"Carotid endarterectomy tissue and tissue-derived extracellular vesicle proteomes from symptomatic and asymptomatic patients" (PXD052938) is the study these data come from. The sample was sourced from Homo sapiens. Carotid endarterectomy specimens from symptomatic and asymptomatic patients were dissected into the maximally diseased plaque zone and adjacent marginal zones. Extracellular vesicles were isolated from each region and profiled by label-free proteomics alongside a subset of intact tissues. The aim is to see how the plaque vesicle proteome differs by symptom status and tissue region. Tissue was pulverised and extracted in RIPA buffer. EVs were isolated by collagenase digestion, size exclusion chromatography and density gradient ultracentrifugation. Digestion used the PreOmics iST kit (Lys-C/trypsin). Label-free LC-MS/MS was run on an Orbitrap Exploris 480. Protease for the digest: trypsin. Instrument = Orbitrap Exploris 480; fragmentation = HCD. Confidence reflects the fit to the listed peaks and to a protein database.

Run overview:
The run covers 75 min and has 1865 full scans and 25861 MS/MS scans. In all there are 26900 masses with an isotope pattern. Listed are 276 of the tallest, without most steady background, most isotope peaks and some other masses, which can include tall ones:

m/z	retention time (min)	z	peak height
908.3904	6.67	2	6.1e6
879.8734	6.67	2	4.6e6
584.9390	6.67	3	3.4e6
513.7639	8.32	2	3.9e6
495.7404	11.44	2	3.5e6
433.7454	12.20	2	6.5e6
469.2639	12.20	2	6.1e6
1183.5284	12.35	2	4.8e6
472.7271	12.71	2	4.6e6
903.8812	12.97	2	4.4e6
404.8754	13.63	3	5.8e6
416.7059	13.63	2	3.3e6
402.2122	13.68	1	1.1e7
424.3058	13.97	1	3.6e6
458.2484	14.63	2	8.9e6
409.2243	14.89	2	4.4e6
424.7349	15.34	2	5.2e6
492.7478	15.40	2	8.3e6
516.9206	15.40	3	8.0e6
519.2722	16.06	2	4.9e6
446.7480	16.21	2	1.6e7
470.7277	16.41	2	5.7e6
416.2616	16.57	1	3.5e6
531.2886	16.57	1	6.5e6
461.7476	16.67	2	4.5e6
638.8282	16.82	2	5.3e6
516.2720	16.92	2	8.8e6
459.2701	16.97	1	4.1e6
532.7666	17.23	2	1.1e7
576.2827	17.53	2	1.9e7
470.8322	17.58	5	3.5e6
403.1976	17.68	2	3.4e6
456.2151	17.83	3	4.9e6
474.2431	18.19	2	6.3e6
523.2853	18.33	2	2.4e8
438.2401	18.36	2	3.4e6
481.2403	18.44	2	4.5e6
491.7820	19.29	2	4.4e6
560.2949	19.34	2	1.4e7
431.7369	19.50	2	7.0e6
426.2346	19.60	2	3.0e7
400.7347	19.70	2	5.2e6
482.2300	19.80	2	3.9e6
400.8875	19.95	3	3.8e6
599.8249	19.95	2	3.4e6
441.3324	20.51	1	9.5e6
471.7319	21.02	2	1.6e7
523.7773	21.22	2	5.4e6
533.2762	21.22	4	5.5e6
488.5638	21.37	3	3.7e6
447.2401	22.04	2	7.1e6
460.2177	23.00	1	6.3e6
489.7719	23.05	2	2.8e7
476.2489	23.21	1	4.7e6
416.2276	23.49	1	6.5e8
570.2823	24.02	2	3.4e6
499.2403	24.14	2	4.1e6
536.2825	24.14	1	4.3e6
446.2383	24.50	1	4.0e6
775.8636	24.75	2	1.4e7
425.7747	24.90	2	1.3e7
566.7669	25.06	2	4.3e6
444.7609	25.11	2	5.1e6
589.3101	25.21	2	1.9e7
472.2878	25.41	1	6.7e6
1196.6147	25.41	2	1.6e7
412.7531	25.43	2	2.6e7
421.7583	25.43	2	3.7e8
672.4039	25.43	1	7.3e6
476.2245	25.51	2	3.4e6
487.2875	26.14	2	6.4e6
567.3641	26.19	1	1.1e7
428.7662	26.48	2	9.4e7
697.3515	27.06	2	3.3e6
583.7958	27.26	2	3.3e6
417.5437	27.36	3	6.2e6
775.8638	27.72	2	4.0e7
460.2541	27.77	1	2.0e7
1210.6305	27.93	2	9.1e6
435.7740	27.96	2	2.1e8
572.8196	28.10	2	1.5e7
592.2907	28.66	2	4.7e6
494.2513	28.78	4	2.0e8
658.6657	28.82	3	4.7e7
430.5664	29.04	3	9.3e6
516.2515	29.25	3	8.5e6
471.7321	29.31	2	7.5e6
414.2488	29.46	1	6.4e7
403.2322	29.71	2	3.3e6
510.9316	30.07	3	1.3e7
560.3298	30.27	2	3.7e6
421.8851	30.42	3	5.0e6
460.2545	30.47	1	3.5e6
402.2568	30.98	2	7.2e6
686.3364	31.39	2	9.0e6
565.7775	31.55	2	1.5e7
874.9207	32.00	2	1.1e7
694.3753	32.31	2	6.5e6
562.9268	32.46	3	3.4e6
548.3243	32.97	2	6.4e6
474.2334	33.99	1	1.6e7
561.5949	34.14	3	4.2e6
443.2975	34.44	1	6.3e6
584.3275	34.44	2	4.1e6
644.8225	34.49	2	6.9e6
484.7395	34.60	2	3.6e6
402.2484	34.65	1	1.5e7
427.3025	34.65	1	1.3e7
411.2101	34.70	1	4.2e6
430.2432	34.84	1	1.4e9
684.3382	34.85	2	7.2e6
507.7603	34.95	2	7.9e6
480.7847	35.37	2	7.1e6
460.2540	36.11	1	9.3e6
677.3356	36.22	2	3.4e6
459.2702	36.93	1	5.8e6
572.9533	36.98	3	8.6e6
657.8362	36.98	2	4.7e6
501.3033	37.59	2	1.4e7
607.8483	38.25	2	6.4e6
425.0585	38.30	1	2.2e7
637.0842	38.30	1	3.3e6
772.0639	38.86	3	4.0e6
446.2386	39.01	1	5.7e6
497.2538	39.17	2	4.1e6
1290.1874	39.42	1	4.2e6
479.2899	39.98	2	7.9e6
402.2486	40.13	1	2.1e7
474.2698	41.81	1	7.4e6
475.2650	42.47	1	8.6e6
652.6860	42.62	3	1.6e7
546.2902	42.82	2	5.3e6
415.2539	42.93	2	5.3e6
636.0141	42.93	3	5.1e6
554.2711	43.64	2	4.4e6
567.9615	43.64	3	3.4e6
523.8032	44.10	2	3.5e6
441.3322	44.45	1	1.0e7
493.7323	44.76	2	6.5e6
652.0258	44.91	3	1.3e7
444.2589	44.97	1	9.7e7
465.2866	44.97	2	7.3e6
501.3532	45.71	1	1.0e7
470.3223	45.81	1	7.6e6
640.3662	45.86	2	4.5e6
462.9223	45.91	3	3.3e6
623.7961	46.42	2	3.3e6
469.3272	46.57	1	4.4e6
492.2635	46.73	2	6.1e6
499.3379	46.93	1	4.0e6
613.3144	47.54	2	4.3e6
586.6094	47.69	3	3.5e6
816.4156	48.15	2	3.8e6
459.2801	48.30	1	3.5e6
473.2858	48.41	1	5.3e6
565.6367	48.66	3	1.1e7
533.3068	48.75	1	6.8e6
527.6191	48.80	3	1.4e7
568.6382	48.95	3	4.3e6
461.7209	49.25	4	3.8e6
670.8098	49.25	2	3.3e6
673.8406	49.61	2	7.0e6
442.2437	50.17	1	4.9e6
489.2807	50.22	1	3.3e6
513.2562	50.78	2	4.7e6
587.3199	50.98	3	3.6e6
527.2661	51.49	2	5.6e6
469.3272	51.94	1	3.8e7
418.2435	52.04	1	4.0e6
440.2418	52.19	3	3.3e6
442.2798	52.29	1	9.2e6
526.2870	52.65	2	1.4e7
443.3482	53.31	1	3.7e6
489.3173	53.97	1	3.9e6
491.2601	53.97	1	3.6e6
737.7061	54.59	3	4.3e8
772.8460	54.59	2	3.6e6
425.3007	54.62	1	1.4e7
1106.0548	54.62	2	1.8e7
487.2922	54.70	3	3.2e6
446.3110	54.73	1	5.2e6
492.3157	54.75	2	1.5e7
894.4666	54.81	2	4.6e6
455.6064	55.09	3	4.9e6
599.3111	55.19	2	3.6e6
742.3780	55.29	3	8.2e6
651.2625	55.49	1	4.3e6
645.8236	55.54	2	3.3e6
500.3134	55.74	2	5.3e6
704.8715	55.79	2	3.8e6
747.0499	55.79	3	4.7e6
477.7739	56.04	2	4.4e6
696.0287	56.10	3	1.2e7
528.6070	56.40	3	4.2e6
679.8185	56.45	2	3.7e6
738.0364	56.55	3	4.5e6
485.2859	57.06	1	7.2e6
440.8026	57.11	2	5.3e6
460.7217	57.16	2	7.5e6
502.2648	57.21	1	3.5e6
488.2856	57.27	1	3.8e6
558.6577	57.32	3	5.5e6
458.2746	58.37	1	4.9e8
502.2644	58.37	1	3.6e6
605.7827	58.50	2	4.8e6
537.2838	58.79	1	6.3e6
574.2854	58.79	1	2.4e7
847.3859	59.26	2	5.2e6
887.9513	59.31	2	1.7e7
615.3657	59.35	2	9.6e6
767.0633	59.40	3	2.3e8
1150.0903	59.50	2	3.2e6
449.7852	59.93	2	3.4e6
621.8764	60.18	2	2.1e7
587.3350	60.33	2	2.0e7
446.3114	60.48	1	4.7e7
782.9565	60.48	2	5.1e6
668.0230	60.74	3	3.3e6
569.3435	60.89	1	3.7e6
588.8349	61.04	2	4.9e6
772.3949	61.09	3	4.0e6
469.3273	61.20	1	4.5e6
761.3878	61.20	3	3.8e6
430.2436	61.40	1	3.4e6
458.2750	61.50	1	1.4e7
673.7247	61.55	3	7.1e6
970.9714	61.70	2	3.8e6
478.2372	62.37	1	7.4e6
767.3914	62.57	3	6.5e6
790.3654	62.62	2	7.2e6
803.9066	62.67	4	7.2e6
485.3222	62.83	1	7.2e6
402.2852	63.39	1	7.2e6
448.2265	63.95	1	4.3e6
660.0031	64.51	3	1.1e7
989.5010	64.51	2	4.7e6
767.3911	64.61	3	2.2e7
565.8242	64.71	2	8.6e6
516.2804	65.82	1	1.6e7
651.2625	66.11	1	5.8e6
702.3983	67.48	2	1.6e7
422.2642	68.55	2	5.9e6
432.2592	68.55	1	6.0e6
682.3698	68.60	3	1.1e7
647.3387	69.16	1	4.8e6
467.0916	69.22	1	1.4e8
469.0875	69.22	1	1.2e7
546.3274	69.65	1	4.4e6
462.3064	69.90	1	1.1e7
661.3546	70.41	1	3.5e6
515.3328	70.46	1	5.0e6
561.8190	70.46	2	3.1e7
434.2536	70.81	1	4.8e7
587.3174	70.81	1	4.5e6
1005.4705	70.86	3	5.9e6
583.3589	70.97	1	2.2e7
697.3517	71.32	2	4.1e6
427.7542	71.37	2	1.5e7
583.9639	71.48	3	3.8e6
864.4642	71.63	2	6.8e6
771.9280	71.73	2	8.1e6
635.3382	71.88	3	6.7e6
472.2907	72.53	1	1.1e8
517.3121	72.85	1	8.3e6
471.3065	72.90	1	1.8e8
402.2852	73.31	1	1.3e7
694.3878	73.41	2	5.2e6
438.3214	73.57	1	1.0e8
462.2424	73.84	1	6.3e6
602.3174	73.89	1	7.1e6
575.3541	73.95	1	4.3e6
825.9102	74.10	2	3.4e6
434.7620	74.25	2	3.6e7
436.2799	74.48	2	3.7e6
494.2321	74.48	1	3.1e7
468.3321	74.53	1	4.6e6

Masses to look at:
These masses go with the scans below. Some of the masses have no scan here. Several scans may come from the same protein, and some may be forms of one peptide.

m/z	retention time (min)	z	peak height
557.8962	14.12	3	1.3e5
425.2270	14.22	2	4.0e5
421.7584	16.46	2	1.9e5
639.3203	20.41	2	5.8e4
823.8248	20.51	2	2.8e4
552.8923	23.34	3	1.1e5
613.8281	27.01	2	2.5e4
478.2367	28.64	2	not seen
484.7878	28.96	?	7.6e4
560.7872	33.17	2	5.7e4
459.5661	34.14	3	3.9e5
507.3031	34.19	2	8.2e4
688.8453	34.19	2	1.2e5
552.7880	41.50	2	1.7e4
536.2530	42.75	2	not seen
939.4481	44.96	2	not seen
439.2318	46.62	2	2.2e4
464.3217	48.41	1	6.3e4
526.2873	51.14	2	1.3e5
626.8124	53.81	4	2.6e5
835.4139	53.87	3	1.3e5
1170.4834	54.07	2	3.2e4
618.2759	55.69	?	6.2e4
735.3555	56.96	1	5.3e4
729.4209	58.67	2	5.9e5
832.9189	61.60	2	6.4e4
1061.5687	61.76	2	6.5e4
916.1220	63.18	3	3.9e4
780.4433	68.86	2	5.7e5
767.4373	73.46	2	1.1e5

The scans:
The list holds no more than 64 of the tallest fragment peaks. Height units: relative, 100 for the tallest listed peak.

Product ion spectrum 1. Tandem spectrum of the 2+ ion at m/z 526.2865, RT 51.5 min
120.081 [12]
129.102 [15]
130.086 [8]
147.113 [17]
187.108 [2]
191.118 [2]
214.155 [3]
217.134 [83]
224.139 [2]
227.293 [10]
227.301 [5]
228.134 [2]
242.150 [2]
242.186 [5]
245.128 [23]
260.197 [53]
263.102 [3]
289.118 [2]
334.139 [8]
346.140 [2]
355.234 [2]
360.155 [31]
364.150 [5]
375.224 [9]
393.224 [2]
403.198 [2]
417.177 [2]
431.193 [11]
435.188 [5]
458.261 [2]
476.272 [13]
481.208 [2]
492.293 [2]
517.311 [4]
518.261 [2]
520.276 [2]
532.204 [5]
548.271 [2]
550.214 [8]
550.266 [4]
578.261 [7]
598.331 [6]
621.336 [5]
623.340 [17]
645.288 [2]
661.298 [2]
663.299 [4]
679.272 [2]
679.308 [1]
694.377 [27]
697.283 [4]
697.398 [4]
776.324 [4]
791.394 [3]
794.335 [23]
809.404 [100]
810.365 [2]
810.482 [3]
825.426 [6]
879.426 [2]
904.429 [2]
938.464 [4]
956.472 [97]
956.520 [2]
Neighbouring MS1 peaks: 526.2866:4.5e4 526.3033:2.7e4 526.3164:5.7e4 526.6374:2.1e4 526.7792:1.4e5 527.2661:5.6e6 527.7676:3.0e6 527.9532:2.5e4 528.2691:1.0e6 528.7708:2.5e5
First choice: ISDLFTDIK
Estimated probability: 99%
Fragment matches:
mz,ion
147.113,y1
260.197,y2
375.224,y3
476.272,y4
623.340,y5
129.102,y1-H2O
130.086,y1-NH3
242.186,y2-H2O
458.261,y4-H2O
120.081,immonium F

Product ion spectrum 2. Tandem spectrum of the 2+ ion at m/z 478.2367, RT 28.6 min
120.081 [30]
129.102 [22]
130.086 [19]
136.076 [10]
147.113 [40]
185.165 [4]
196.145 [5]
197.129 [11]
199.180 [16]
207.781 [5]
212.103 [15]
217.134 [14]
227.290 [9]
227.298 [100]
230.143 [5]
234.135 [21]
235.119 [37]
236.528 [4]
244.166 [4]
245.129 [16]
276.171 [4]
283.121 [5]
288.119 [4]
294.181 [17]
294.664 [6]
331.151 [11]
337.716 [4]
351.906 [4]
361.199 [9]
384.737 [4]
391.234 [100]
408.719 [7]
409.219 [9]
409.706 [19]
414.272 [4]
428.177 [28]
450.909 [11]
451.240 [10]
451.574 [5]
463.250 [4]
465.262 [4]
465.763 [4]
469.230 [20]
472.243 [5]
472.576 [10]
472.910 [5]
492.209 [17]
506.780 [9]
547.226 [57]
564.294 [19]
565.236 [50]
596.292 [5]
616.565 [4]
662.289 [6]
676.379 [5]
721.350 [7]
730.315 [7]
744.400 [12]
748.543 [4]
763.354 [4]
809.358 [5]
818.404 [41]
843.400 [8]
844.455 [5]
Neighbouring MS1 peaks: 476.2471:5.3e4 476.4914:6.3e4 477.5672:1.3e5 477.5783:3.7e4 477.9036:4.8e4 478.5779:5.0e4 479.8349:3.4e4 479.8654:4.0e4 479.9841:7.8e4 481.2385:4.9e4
First choice: HPNTDPFK
Estimated probability: 95%
Fragment matches:
mz,ion
147.113,y1
294.181,y2
391.234,y3
721.350,y6
818.404,y7
409.706,y7++
235.119,b2
565.236,b5
283.121,b5++
662.289,b6
809.358,b7
129.102,y1-H2O
130.086,y1-NH3
276.171,y2-H2O
331.151,b3-H2O
547.226,b5-H2O
469.230,precursor-H2O++
212.103,internal PN
217.134,internal PF-CO
245.129,internal PF
428.177,internal PNTD
120.081,immonium F

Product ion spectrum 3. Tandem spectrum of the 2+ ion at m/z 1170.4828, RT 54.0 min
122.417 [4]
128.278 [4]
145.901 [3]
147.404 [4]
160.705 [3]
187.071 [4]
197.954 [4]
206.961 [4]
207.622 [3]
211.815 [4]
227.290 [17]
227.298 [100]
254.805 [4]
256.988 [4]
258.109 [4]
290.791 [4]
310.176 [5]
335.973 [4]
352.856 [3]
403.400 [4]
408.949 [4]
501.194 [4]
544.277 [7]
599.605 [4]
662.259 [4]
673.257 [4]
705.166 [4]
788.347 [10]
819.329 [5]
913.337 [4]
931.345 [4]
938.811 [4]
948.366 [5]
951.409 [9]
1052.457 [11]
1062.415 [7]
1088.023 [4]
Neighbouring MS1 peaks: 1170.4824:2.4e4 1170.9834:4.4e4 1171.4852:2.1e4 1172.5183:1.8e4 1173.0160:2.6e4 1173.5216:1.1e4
First choice: EAGENW(+3.99)QENPETYEDSFYK
Estimated probability: 90%
Fragment matches:
mz,ion
310.176,y2
544.277,y4
788.347,y6
951.409,y7
1052.457,y8
258.109,b3
501.194,b5
819.329,b7
948.366,b8
1062.415,b9
673.257,b6-H2O
931.345,b8-NH3

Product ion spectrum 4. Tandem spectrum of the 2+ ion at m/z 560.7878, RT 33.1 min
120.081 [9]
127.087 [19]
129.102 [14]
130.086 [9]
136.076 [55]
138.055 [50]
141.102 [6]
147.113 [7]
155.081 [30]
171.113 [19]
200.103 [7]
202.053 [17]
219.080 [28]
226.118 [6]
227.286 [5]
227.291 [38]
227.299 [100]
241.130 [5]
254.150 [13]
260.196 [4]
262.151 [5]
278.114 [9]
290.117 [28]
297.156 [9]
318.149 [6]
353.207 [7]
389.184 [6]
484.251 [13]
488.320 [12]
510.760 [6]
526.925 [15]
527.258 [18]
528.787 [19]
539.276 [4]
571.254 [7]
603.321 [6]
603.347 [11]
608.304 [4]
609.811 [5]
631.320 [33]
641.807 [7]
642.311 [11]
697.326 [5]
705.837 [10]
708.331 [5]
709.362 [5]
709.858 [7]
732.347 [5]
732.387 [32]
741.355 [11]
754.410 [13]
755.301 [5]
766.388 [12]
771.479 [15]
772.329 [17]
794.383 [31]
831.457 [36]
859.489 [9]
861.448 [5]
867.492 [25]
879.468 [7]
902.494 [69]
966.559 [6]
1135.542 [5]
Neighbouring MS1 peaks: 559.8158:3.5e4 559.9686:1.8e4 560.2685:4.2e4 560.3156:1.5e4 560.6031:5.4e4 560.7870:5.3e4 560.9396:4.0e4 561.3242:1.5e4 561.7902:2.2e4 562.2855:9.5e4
First choice: AM(+15.99)AVEDIISR
Estimated probability: 99%
Fragment matches:
mz,ion
262.151,y2
488.320,y4
603.347,y5
732.387,y6
831.457,y7
902.494,y8
219.080,b2
290.117,b3
389.184,b4
155.081,b2-CH4SO
226.118,b3-CH4SO
528.787,precursor-CH4SO++
318.149,internal M(+15.99)AV

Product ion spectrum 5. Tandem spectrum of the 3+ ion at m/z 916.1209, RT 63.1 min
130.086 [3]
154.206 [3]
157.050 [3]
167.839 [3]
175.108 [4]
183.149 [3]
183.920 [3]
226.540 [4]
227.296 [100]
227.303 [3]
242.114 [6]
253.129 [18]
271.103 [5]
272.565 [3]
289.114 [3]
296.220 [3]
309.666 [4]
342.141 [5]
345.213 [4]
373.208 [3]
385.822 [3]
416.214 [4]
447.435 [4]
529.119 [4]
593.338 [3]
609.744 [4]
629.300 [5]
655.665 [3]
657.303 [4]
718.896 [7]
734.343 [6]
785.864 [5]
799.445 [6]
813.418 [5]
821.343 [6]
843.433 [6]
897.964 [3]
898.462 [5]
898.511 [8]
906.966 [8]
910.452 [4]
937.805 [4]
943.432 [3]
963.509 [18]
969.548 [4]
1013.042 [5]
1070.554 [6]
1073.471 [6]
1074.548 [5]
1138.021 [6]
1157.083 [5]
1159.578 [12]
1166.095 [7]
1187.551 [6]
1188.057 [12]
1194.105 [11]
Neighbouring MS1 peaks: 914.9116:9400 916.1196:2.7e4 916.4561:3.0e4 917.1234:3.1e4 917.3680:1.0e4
First choice: GSGSAGW(+3.99)DVIQM(+15.99)TPQEIAVNLRPGDK
Estimated probability: 40%
Fragment matches:
mz,ion
416.214,y4
799.445,y7
898.511,y8
969.548,y9
718.896,y13++
906.966,y16++
963.509,y17++
1013.042,y18++
1070.554,y19++
1194.105,y21++
289.114,b4
821.343,b9
130.086,y1-NH3
897.964,y16-H2O++
898.462,y16-NH3++
271.103,b4-H2O
342.141,b5-H2O
910.452,precursor-NH3+++

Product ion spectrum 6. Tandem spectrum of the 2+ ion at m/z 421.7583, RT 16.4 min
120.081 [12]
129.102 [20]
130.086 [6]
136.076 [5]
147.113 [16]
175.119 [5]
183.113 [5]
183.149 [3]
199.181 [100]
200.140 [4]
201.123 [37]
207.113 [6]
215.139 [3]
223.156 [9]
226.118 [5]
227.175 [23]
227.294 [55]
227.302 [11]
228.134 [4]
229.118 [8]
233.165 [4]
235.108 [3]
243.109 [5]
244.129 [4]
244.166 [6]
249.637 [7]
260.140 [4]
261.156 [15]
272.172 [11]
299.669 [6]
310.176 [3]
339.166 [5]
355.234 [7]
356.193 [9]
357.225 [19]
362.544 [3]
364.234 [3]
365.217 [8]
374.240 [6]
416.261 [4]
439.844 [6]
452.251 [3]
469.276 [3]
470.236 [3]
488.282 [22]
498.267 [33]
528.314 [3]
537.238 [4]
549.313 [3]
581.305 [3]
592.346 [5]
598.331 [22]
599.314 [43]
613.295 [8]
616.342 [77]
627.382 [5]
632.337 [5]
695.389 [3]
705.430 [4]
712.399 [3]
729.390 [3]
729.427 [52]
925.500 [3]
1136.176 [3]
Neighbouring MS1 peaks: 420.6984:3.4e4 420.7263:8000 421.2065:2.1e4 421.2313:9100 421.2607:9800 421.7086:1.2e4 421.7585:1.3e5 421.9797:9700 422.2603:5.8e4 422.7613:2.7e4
First choice: LLQNLNK
Estimated probability: 99%
Fragment matches:
mz,ion
147.113,y1
261.156,y2
374.240,y3
488.282,y4
616.342,y5
729.427,y6
365.217,y6++
227.175,b2
355.234,b3
469.276,b4
129.102,y1-H2O
130.086,y1-NH3
244.129,y2-NH3
599.314,y5-NH3
712.399,y6-NH3
452.251,b4-NH3
199.181,a2
200.140,internal NL-CO
228.134,internal NL
243.109,internal QN
356.193,internal LQN
470.236,internal QNLN

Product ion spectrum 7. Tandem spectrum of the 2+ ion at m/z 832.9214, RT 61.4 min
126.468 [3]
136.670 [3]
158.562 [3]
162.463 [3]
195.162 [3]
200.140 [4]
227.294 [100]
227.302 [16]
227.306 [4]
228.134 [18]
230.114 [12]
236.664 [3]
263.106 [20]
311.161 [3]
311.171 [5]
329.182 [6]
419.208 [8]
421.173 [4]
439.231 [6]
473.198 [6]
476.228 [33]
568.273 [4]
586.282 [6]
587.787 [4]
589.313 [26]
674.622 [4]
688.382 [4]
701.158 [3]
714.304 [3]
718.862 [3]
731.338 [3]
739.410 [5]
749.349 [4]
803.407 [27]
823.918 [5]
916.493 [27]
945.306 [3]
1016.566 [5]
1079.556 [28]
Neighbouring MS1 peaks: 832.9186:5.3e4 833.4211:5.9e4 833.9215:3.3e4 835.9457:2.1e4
First choice: INTQEYLDVLGRPM(+15.99)
Estimated probability: 95%
Fragment matches:
mz,ion
263.106,y2
419.208,y3
476.228,y4
589.313,y5
688.382,y6
803.407,y7
916.493,y8
1079.556,y9
228.134,b2
329.182,b3
586.282,b5
749.349,b6
739.410,y7-CH4SO
311.171,b3-H2O
439.231,b4-H2O
568.273,b5-H2O
731.338,b6-H2O
200.140,a2
823.918,precursor-H2O++
230.114,internal TQ
421.173,internal QEY
473.198,internal NTQE

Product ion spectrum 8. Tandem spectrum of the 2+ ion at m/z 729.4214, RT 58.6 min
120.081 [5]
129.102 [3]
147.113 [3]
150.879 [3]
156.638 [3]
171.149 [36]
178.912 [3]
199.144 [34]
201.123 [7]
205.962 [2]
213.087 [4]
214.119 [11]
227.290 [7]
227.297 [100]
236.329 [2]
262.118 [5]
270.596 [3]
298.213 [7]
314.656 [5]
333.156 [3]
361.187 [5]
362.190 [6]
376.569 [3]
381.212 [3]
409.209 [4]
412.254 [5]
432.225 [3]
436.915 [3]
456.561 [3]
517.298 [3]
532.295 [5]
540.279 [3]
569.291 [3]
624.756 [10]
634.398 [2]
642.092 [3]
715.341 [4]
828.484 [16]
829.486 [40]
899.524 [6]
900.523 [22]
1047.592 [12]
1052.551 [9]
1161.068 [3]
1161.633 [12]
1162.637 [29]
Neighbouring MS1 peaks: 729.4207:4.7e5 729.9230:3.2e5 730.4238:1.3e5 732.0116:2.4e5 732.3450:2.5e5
First choice: VVVNFAPTIQEIK
Estimated probability: 99%
Fragment matches:
mz,ion
147.113,y1
517.298,y4
828.484,y7
899.524,y8
199.144,b2
298.213,b3
412.254,b4
129.102,y1-H2O
171.149,a2
333.156,internal NFA
361.187,internal VNF
432.225,internal VNFA
569.291,internal PTIQE
120.081,immonium F

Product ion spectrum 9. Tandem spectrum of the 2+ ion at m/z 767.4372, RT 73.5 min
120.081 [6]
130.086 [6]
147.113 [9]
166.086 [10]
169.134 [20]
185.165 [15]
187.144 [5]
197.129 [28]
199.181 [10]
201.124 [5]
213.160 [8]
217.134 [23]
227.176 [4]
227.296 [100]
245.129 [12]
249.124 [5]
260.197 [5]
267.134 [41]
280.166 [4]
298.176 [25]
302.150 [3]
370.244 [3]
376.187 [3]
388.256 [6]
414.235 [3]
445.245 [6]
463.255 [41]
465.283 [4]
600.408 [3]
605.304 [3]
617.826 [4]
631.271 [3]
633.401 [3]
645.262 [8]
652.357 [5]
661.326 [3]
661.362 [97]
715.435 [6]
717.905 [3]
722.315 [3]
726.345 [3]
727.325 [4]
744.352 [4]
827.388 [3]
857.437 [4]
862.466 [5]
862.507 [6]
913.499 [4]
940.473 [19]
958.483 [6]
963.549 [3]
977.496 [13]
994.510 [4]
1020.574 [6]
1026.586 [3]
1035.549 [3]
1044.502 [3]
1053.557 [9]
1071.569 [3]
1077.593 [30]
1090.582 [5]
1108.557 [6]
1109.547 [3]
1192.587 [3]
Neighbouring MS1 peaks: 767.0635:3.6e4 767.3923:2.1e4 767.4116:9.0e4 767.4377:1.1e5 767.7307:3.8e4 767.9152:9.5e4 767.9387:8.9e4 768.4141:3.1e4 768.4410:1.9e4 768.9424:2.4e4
First choice: VLPFGGTFDLVQLK
Estimated probability: 99%
Fragment matches:
mz,ion
147.113,y1
260.197,y2
388.256,y3
600.408,y5
715.435,y6
862.507,y7
963.549,y8
1020.574,y9
1077.593,y10
661.362,y12++
717.905,y13++
213.160,b2
130.086,y1-NH3
370.244,y3-H2O
652.357,y12-H2O++
185.165,a2
302.150,internal PFG
376.187,internal FDL
120.081,immonium F

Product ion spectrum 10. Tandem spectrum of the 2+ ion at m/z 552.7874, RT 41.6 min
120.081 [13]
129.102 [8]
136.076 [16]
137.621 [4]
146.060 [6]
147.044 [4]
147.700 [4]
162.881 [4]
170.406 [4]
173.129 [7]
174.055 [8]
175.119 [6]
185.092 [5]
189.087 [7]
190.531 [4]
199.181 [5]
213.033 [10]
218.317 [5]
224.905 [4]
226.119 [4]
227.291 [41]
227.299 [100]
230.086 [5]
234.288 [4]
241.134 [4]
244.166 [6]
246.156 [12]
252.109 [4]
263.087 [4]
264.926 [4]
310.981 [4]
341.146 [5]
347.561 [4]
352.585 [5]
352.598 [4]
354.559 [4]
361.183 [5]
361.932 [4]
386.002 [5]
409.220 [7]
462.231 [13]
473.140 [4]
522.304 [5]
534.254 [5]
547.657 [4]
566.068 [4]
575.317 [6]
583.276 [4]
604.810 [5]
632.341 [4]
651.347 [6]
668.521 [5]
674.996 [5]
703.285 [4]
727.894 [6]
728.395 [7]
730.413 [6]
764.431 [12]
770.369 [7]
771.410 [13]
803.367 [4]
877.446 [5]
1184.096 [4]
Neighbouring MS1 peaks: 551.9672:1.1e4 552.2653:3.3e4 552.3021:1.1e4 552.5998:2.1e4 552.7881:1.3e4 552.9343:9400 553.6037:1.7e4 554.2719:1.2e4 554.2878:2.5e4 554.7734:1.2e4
First choice: DPQLEIAYR
Estimated probability: 90%
Fragment matches:
mz,ion
175.119,y1
409.220,y3
522.304,y4
651.347,y5
764.431,y6
341.146,b3
583.276,b5
185.092,a2
136.076,immonium Y

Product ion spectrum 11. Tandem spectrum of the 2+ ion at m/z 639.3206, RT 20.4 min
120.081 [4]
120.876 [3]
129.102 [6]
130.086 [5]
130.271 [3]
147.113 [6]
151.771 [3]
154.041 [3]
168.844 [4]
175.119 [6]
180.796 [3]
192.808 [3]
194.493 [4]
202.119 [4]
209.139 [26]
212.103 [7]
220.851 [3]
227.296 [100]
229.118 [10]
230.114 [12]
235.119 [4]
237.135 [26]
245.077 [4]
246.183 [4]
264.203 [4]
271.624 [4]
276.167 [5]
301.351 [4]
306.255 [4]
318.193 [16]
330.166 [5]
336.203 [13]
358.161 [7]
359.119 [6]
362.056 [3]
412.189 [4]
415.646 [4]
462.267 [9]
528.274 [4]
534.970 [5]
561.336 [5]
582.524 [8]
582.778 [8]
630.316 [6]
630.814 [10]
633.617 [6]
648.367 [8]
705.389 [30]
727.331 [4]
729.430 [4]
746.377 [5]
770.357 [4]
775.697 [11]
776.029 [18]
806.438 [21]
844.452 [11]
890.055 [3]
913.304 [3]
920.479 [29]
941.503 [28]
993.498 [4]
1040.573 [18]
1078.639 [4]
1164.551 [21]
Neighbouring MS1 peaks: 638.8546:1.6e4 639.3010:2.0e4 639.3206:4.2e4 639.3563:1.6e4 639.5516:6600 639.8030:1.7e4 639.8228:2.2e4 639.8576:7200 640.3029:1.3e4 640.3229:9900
First choice: IN(+0.98)ENTGSVSVTR
Estimated probability: 99%
Fragment matches:
mz,ion
175.119,y1
276.167,y2
462.267,y4
561.336,y5
648.367,y6
705.389,y7
806.438,y8
920.479,y9
1164.551,y11
582.778,y11++
229.118,b2
358.161,b3
330.166,a3
630.316,precursor-H2O++
359.119,internal N(+0.98)EN

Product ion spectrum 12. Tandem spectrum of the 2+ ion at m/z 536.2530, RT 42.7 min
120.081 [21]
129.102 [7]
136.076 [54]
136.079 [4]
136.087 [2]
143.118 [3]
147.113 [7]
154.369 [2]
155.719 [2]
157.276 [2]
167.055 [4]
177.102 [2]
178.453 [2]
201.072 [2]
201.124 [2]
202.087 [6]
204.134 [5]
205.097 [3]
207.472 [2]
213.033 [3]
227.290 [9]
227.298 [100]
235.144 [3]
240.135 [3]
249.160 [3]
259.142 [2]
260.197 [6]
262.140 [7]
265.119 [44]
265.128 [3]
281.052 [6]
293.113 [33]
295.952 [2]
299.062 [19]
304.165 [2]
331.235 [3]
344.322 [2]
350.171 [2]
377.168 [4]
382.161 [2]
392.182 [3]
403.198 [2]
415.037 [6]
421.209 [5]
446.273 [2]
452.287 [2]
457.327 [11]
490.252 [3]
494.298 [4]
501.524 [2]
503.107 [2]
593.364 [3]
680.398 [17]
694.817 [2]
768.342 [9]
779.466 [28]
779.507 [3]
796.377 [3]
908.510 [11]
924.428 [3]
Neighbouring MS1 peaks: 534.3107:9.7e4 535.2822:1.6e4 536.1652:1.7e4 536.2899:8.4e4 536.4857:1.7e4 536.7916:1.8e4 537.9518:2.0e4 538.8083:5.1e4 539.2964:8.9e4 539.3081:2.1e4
First choice: FGVYDIDN(+0.98)K
Estimated probability: 95%
Fragment matches:
mz,ion
147.113,y1
262.140,y2
377.168,y3
490.252,y4
768.342,y6
924.428,y8
205.097,b2
304.165,b3
129.102,y1-H2O
177.102,a2
392.182,internal YDI
120.081,immonium F
136.076,immonium Y

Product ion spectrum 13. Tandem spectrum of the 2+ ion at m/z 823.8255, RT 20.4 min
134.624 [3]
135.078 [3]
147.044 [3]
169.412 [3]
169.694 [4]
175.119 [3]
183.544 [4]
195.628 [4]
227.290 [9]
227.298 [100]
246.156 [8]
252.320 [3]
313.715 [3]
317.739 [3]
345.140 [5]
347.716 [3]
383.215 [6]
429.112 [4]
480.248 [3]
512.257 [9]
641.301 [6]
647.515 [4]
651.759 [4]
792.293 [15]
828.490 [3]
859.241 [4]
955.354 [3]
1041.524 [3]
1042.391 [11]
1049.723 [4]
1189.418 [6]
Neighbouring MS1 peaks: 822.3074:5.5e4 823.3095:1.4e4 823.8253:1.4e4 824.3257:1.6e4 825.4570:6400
First choice: ASADLM(+15.99)SYC(+47.98)EEHAR
Estimated probability: 90%
Fragment matches:
mz,ion
175.119,y1
246.156,y2
383.215,y3
512.257,y4
641.301,y5
792.293,y6
955.354,y7
1042.391,y8
1189.418,y9
651.759,y10++
345.140,b4

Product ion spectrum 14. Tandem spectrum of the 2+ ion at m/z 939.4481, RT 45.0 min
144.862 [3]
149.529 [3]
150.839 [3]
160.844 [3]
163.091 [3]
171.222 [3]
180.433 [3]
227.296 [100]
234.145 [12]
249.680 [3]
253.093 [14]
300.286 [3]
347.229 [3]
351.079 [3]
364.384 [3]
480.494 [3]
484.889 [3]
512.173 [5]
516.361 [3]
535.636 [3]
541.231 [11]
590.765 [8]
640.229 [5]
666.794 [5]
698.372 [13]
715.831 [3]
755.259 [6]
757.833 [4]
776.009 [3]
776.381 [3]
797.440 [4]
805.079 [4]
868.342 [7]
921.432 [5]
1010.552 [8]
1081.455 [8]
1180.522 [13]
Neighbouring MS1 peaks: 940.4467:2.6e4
First choice: HDSGDQDINVVSTYISK
Estimated probability: 99%
Fragment matches:
mz,ion
234.145,y2
347.229,y3
698.372,y6
797.440,y7
1010.552,y9
253.093,b2
512.173,b5
640.229,b6
755.259,b7
868.342,b8
1081.455,b10
541.231,b10++
1180.522,b11
590.765,b11++

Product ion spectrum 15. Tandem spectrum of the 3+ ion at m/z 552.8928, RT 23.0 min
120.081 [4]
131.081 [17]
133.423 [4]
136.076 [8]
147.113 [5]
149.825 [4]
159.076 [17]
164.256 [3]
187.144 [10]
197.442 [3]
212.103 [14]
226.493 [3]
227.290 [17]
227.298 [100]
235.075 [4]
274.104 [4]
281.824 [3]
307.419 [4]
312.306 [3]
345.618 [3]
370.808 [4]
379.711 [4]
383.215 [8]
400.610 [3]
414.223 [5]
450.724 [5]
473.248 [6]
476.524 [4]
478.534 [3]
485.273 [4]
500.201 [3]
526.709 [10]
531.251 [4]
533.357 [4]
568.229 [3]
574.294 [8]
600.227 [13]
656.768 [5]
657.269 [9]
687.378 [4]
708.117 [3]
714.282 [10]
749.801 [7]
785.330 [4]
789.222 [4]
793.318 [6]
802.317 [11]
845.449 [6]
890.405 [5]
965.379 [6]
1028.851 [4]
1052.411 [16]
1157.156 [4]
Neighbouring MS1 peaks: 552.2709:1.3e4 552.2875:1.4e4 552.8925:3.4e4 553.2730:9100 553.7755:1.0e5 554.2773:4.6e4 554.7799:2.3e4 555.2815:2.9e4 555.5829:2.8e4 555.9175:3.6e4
First choice: no confident match

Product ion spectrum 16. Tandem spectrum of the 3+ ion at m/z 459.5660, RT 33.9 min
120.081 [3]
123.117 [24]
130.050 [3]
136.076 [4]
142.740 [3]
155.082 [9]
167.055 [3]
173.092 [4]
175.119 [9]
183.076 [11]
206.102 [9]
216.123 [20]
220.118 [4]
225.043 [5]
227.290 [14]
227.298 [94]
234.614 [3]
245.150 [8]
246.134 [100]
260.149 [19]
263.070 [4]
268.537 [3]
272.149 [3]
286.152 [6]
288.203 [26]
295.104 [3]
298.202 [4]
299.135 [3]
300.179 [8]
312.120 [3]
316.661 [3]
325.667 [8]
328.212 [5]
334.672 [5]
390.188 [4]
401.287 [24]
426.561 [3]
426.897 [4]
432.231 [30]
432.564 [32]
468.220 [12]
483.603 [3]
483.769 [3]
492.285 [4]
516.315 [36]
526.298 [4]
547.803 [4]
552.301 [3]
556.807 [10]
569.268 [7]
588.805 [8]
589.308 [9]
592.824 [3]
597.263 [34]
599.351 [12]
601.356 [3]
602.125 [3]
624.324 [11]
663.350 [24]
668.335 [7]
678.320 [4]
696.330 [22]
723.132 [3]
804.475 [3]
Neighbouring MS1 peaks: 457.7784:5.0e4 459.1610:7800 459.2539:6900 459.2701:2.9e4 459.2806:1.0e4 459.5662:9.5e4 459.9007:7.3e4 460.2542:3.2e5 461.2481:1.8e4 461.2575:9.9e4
First choice: EAEREVM(+15.99)DLLR
Estimated probability: 99%
Fragment matches:
mz,ion
175.119,y1
288.203,y2
401.287,y3
516.315,y4
663.350,y5
588.805,y9++
624.324,y10++
599.351,y5-CH4SO
556.807,y9-CH4SO++
183.076,b2-H2O
312.120,b3-H2O
468.220,b4-H2O
234.614,b4-H2O++
597.263,b5-H2O
299.135,b5-H2O++
696.330,b6-H2O
173.092,a2
589.308,y9++ 13C

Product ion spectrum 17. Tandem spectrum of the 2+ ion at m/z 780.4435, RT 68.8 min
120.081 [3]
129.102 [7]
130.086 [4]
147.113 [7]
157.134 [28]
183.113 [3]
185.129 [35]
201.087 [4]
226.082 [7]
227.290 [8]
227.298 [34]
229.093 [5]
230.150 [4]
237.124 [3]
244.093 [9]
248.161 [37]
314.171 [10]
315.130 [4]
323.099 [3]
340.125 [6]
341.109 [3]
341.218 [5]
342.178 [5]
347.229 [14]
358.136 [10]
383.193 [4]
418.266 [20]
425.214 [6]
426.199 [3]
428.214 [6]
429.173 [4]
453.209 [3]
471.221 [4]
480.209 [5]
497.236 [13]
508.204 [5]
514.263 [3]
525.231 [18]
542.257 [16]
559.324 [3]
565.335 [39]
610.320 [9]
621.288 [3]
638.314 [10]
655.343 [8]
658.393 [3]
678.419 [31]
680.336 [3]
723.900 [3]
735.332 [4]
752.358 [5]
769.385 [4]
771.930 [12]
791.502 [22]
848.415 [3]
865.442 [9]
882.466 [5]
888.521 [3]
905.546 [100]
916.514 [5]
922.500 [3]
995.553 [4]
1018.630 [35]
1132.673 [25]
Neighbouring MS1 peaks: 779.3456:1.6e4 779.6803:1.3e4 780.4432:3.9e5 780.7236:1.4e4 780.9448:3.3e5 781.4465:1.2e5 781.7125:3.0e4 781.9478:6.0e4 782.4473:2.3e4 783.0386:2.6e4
First choice: LAENNINLIFAVTK
Estimated probability: 99%
Fragment matches:
mz,ion
147.113,y1
248.161,y2
347.229,y3
418.266,y4
565.335,y5
678.419,y6
791.502,y7
905.546,y8
1018.630,y9
1132.673,y10
723.900,y13++
185.129,b2
314.171,b3
428.214,b4
542.257,b5
655.343,b6
769.385,b7
882.466,b8
995.553,b9
129.102,y1-H2O
130.086,y1-NH3
230.150,y2-H2O
888.521,y8-NH3
525.231,b5-NH3
638.314,b6-NH3
752.358,b7-NH3
865.442,b8-NH3
157.134,a2
514.263,a5
771.930,precursor-NH3++
201.087,internal AE
226.082,internal EN-H2O
229.093,internal NN
244.093,internal EN
315.130,internal AEN
340.125,internal ENN-H2O
341.218,internal INL
342.178,internal NNI
358.136,internal ENN
429.173,internal AENN
471.221,internal ENNI
120.081,immonium F

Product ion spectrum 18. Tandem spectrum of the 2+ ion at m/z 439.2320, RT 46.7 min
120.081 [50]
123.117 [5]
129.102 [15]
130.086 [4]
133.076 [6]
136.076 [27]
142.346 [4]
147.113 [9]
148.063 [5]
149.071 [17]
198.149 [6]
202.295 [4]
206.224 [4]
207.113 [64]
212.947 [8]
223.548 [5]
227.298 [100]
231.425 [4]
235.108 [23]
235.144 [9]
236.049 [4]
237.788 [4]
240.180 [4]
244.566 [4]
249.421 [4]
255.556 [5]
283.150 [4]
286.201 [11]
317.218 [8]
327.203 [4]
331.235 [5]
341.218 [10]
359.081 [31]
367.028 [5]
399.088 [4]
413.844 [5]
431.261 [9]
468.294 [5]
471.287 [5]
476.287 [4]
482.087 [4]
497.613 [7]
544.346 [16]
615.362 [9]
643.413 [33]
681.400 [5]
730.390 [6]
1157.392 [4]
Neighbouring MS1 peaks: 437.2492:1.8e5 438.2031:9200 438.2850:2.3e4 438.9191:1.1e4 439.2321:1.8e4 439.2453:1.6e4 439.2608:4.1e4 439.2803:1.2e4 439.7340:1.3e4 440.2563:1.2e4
First choice: FDFHAIK
Estimated probability: 85%
Fragment matches:
mz,ion
147.113,y1
331.235,y3
468.294,y4
615.362,y5
730.390,y6
129.102,y1-H2O
130.086,y1-NH3
235.108,a2
120.081,immonium F

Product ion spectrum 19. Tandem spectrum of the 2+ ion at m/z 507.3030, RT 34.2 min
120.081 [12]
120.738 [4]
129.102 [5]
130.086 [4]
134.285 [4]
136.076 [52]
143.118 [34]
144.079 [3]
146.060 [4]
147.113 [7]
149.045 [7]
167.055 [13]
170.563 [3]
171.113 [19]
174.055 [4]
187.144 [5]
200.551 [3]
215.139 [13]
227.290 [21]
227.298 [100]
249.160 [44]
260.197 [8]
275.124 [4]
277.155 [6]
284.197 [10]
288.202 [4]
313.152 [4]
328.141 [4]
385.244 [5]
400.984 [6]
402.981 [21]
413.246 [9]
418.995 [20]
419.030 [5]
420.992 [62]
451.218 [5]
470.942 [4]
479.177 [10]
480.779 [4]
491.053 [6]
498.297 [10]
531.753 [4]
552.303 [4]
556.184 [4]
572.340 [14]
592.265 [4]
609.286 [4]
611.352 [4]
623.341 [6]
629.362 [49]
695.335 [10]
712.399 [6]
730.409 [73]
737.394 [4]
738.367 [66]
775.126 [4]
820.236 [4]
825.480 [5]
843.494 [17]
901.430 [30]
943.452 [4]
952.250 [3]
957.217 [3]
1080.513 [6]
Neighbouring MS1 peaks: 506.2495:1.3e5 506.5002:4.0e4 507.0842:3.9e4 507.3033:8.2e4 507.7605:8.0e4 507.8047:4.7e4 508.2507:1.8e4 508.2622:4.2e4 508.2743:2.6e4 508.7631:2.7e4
First choice: GLLTGPSQLK
Estimated probability: 99%
Fragment matches:
mz,ion
147.113,y1
260.197,y2
572.340,y5
629.362,y6
730.409,y7
843.494,y8
171.113,b2
284.197,b3
385.244,b4
129.102,y1-H2O
130.086,y1-NH3
611.352,y6-H2O
712.399,y7-H2O
825.480,y8-H2O
413.246,y8-H2O++
143.118,a2
498.297,precursor-H2O++
313.152,internal PSQ
Probably mixed in: LYDAYELK, 2+, precursor 507.76. Ions: b2 277.155, y4 552.303, y5 623.341, y6 738.367, y7 901.430

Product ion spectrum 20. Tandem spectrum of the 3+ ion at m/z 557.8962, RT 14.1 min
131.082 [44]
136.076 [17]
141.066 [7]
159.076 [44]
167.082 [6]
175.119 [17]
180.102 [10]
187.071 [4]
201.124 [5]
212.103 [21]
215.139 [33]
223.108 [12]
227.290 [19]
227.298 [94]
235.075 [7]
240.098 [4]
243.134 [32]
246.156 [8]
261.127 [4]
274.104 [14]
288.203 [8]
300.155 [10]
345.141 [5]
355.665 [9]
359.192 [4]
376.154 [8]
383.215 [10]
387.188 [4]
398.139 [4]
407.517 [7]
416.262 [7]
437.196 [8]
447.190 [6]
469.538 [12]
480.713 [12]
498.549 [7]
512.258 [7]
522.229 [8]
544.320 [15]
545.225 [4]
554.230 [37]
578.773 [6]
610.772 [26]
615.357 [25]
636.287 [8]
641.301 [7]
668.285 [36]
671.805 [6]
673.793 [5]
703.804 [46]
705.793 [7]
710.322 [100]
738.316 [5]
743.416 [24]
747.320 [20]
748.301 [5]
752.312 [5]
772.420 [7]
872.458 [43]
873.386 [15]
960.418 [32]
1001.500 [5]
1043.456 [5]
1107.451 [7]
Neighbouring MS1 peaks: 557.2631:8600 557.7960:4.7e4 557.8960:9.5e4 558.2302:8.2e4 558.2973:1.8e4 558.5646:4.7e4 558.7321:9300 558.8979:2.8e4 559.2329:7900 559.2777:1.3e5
Against scan 13, the neutral mass is about 25.03 Da heavier. Shared peaks include that scan's b4, y1, y2, y3, y4 and y5.
First choice: ASADLM(+31.99)SYC(+57.02)EEHAR
Estimated probability: 90%
Fragment matches:
mz,ion
175.119,y1
246.156,y2
383.215,y3
512.258,y4
641.301,y5
159.076,b2
345.141,b4
748.301,y12-H2O++
141.066,b2-H2O
212.103,b3-H2O
131.082,a2
136.076,immonium Y

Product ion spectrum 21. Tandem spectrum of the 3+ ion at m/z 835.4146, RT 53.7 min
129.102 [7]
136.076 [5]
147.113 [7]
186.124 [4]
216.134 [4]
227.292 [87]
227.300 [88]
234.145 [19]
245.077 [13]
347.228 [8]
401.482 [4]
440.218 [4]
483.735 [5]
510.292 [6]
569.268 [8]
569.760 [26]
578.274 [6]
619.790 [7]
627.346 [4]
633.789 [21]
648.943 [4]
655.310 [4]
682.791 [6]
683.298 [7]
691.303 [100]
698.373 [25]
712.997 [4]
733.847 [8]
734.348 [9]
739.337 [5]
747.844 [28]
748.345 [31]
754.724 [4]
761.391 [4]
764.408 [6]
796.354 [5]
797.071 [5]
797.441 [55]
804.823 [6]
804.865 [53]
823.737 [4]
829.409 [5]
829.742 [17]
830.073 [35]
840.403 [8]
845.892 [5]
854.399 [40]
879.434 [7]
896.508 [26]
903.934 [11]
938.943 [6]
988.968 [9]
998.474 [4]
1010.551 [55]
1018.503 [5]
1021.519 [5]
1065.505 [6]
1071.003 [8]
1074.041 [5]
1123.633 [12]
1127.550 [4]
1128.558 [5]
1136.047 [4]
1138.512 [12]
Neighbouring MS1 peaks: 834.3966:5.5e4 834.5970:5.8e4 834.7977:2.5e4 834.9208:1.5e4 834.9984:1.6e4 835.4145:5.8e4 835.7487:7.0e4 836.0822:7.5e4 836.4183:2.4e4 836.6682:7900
Compared with scan 14, this peptide measures about 626.34 Da heavier. Recurring here: scan 14's y2, y3, y6, y7 and y9. Shifted by that mass, divided by the ion's charge: scan 14's b2 to 879.434 (b7 here), b5 to 1138.512 (b10 here), b10++ to 854.399 (b15++ here), b11++ to 903.934 (b16++ here).
First choice: DELLRHDSGDQDINVVSTYISK
Estimated probability: 99%
Fragment matches:
mz,ion
147.113,y1
234.145,y2
347.228,y3
510.292,y4
698.373,y6
797.441,y7
896.508,y8
1010.551,y9
1123.633,y10
1074.041,y19++
797.071,y21+++
245.077,b2
627.346,b5
764.408,b6
879.434,b7
440.218,b7++
483.735,b8++
1138.512,b10
569.760,b10++
633.789,b11++
691.303,b12++
747.844,b13++
804.865,b14++
854.399,b15++
903.934,b16++
1136.047,b20++
129.102,y1-H2O
216.134,y2-H2O
682.791,b12-NH3++
739.337,b13-NH3++
796.354,b14-NH3++
845.892,b15-NH3++
938.943,b17-NH3++
988.968,b18-H2O++
829.409,precursor-H2O+++
829.742,precursor-NH3+++
136.076,immonium Y
683.298,b12-NH3++ 13C
748.345,b13++ 13C
830.073,precursor-NH3+++ 13C

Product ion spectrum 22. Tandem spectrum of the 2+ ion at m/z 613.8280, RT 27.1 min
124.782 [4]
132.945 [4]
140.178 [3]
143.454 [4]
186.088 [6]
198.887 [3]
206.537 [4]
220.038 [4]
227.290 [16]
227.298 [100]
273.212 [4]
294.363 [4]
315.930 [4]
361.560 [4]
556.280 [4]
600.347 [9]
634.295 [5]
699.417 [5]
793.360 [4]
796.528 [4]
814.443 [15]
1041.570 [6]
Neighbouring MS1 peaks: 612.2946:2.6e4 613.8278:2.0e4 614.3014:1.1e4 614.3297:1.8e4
First choice: GQNLDVVQTPR
Estimated probability: 90%
Fragment matches:
mz,ion
600.347,y5
699.417,y6
814.443,y7
1041.570,y9
186.088,b2

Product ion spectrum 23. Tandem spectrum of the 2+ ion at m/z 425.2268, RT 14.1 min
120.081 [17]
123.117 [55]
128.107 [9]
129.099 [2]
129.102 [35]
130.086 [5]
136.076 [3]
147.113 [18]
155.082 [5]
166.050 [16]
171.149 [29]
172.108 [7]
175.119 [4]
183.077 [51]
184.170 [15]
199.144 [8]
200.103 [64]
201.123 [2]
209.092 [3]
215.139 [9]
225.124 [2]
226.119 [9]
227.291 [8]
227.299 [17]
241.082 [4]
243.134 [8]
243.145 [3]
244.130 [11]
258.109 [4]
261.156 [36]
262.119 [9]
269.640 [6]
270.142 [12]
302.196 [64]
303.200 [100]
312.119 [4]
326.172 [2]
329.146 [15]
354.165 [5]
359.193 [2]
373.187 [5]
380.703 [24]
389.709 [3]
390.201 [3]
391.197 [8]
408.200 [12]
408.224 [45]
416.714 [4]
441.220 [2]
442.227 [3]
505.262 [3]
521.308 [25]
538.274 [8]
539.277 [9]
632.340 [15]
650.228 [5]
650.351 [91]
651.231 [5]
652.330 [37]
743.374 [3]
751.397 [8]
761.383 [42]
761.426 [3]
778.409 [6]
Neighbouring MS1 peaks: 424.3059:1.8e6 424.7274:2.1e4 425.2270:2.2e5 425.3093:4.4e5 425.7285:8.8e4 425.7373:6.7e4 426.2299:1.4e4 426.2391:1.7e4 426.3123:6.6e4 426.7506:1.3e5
First choice: AQEIFNK
Estimated probability: 99%
Fragment matches:
mz,ion
147.113,y1
261.156,y2
408.224,y3
521.308,y4
650.351,y5
778.409,y6
389.709,y6++
200.103,b2
329.146,b3
442.227,b4
129.102,y1-H2O
130.086,y1-NH3
243.145,y2-H2O
244.130,y2-NH3
391.197,y3-NH3
632.340,y5-H2O
761.383,y6-NH3
380.703,y6-H2O++
183.077,b2-NH3
312.119,b3-NH3
172.108,a2
416.714,precursor-NH3++
215.139,internal EI-CO
225.124,internal EI-H2O
243.134,internal EI
258.109,internal QE
262.119,internal FN
390.201,internal EIF
120.081,immonium F

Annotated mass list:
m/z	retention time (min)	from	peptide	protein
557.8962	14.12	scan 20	ASADLM(+31.99)SYC(+57.02)EEHAR	GNG12
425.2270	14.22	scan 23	AQEIFNK	CACNA2D1
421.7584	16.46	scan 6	LLQNLNK	CDH13
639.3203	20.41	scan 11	IN(+0.98)ENTGSVSVTR	CDH13
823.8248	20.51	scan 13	ASADLM(+15.99)SYC(+47.98)EEHAR	GNG12
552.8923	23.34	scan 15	unknown	-
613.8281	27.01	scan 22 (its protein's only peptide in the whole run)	GQNLDVVQTPR	PLXNB1 (rests on one peptide)
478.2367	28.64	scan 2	HPNTDPFK	CDH13
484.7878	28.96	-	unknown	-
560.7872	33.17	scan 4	AM(+15.99)AVEDIISR	C8A
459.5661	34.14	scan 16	EAEREVM(+15.99)DLLR	LAMC1
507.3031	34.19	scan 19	GLLTGPSQLK	PGM5
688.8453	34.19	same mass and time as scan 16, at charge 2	EAEREVM(+15.99)DLLR	LAMC1
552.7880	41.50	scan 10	DPQLEIAYR	SMOC2
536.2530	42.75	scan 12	FGVYDIDN(+0.98)K	CPNE3
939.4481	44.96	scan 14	HDSGDQDINVVSTYISK	NT5E
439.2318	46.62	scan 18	FDFHAIK	PGM5
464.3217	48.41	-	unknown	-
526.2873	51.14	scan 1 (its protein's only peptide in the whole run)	ISDLFTDIK	SYNE2 (rests on one peptide)
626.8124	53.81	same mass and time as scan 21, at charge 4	DELLRHDSGDQDINVVSTYISK	NT5E
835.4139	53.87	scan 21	DELLRHDSGDQDINVVSTYISK	NT5E
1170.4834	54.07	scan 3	EAGENW(+3.99)QENPETYEDSFYK	CACNA2D1
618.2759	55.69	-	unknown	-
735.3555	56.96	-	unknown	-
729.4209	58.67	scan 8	VVVNFAPTIQEIK	NEGR1
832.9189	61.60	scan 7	INTQEYLDVLGRPM(+15.99)	CACNA2D1 (or a close relative)
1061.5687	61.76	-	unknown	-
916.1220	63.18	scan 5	GSGSAGW(+3.99)DVIQM(+15.99)TPQEIAVNLRPGDK (only a guess)	ITGB5, if the peptide is right
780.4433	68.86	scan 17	LAENNINLIFAVTK	ITGB5
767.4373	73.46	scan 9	VLPFGGTFDLVQLK	NT5E

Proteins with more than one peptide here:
- Scans 2, 6 and 11: 3 peptides of Cadherin-13 (CDH13, P55290). These scans cover residues 190-201, 612-619 and 646-652 of its 713 residues.
- Scans 3, 7 and 23: 3 peptides of Voltage-dependent calcium channel subunit alpha-2/delta-1 (CACNA2D1, P54289). These scans cover residues 369-375, 421-434 and 747-765 of its 1103 residues. 1 of the peptides could also come from a close relative.
- Scans 9, 14 and 21: 3 peptides of 5'-nucleotidase (NT5E, P21589). These scans cover residues 414-427 and 513-534 of its 574 residues.
- Scans 18 and 19: 2 peptides of Phosphoglucomutase-like protein 5 (PGM5, Q15124). These scans cover residues 208-224 of its 567 residues.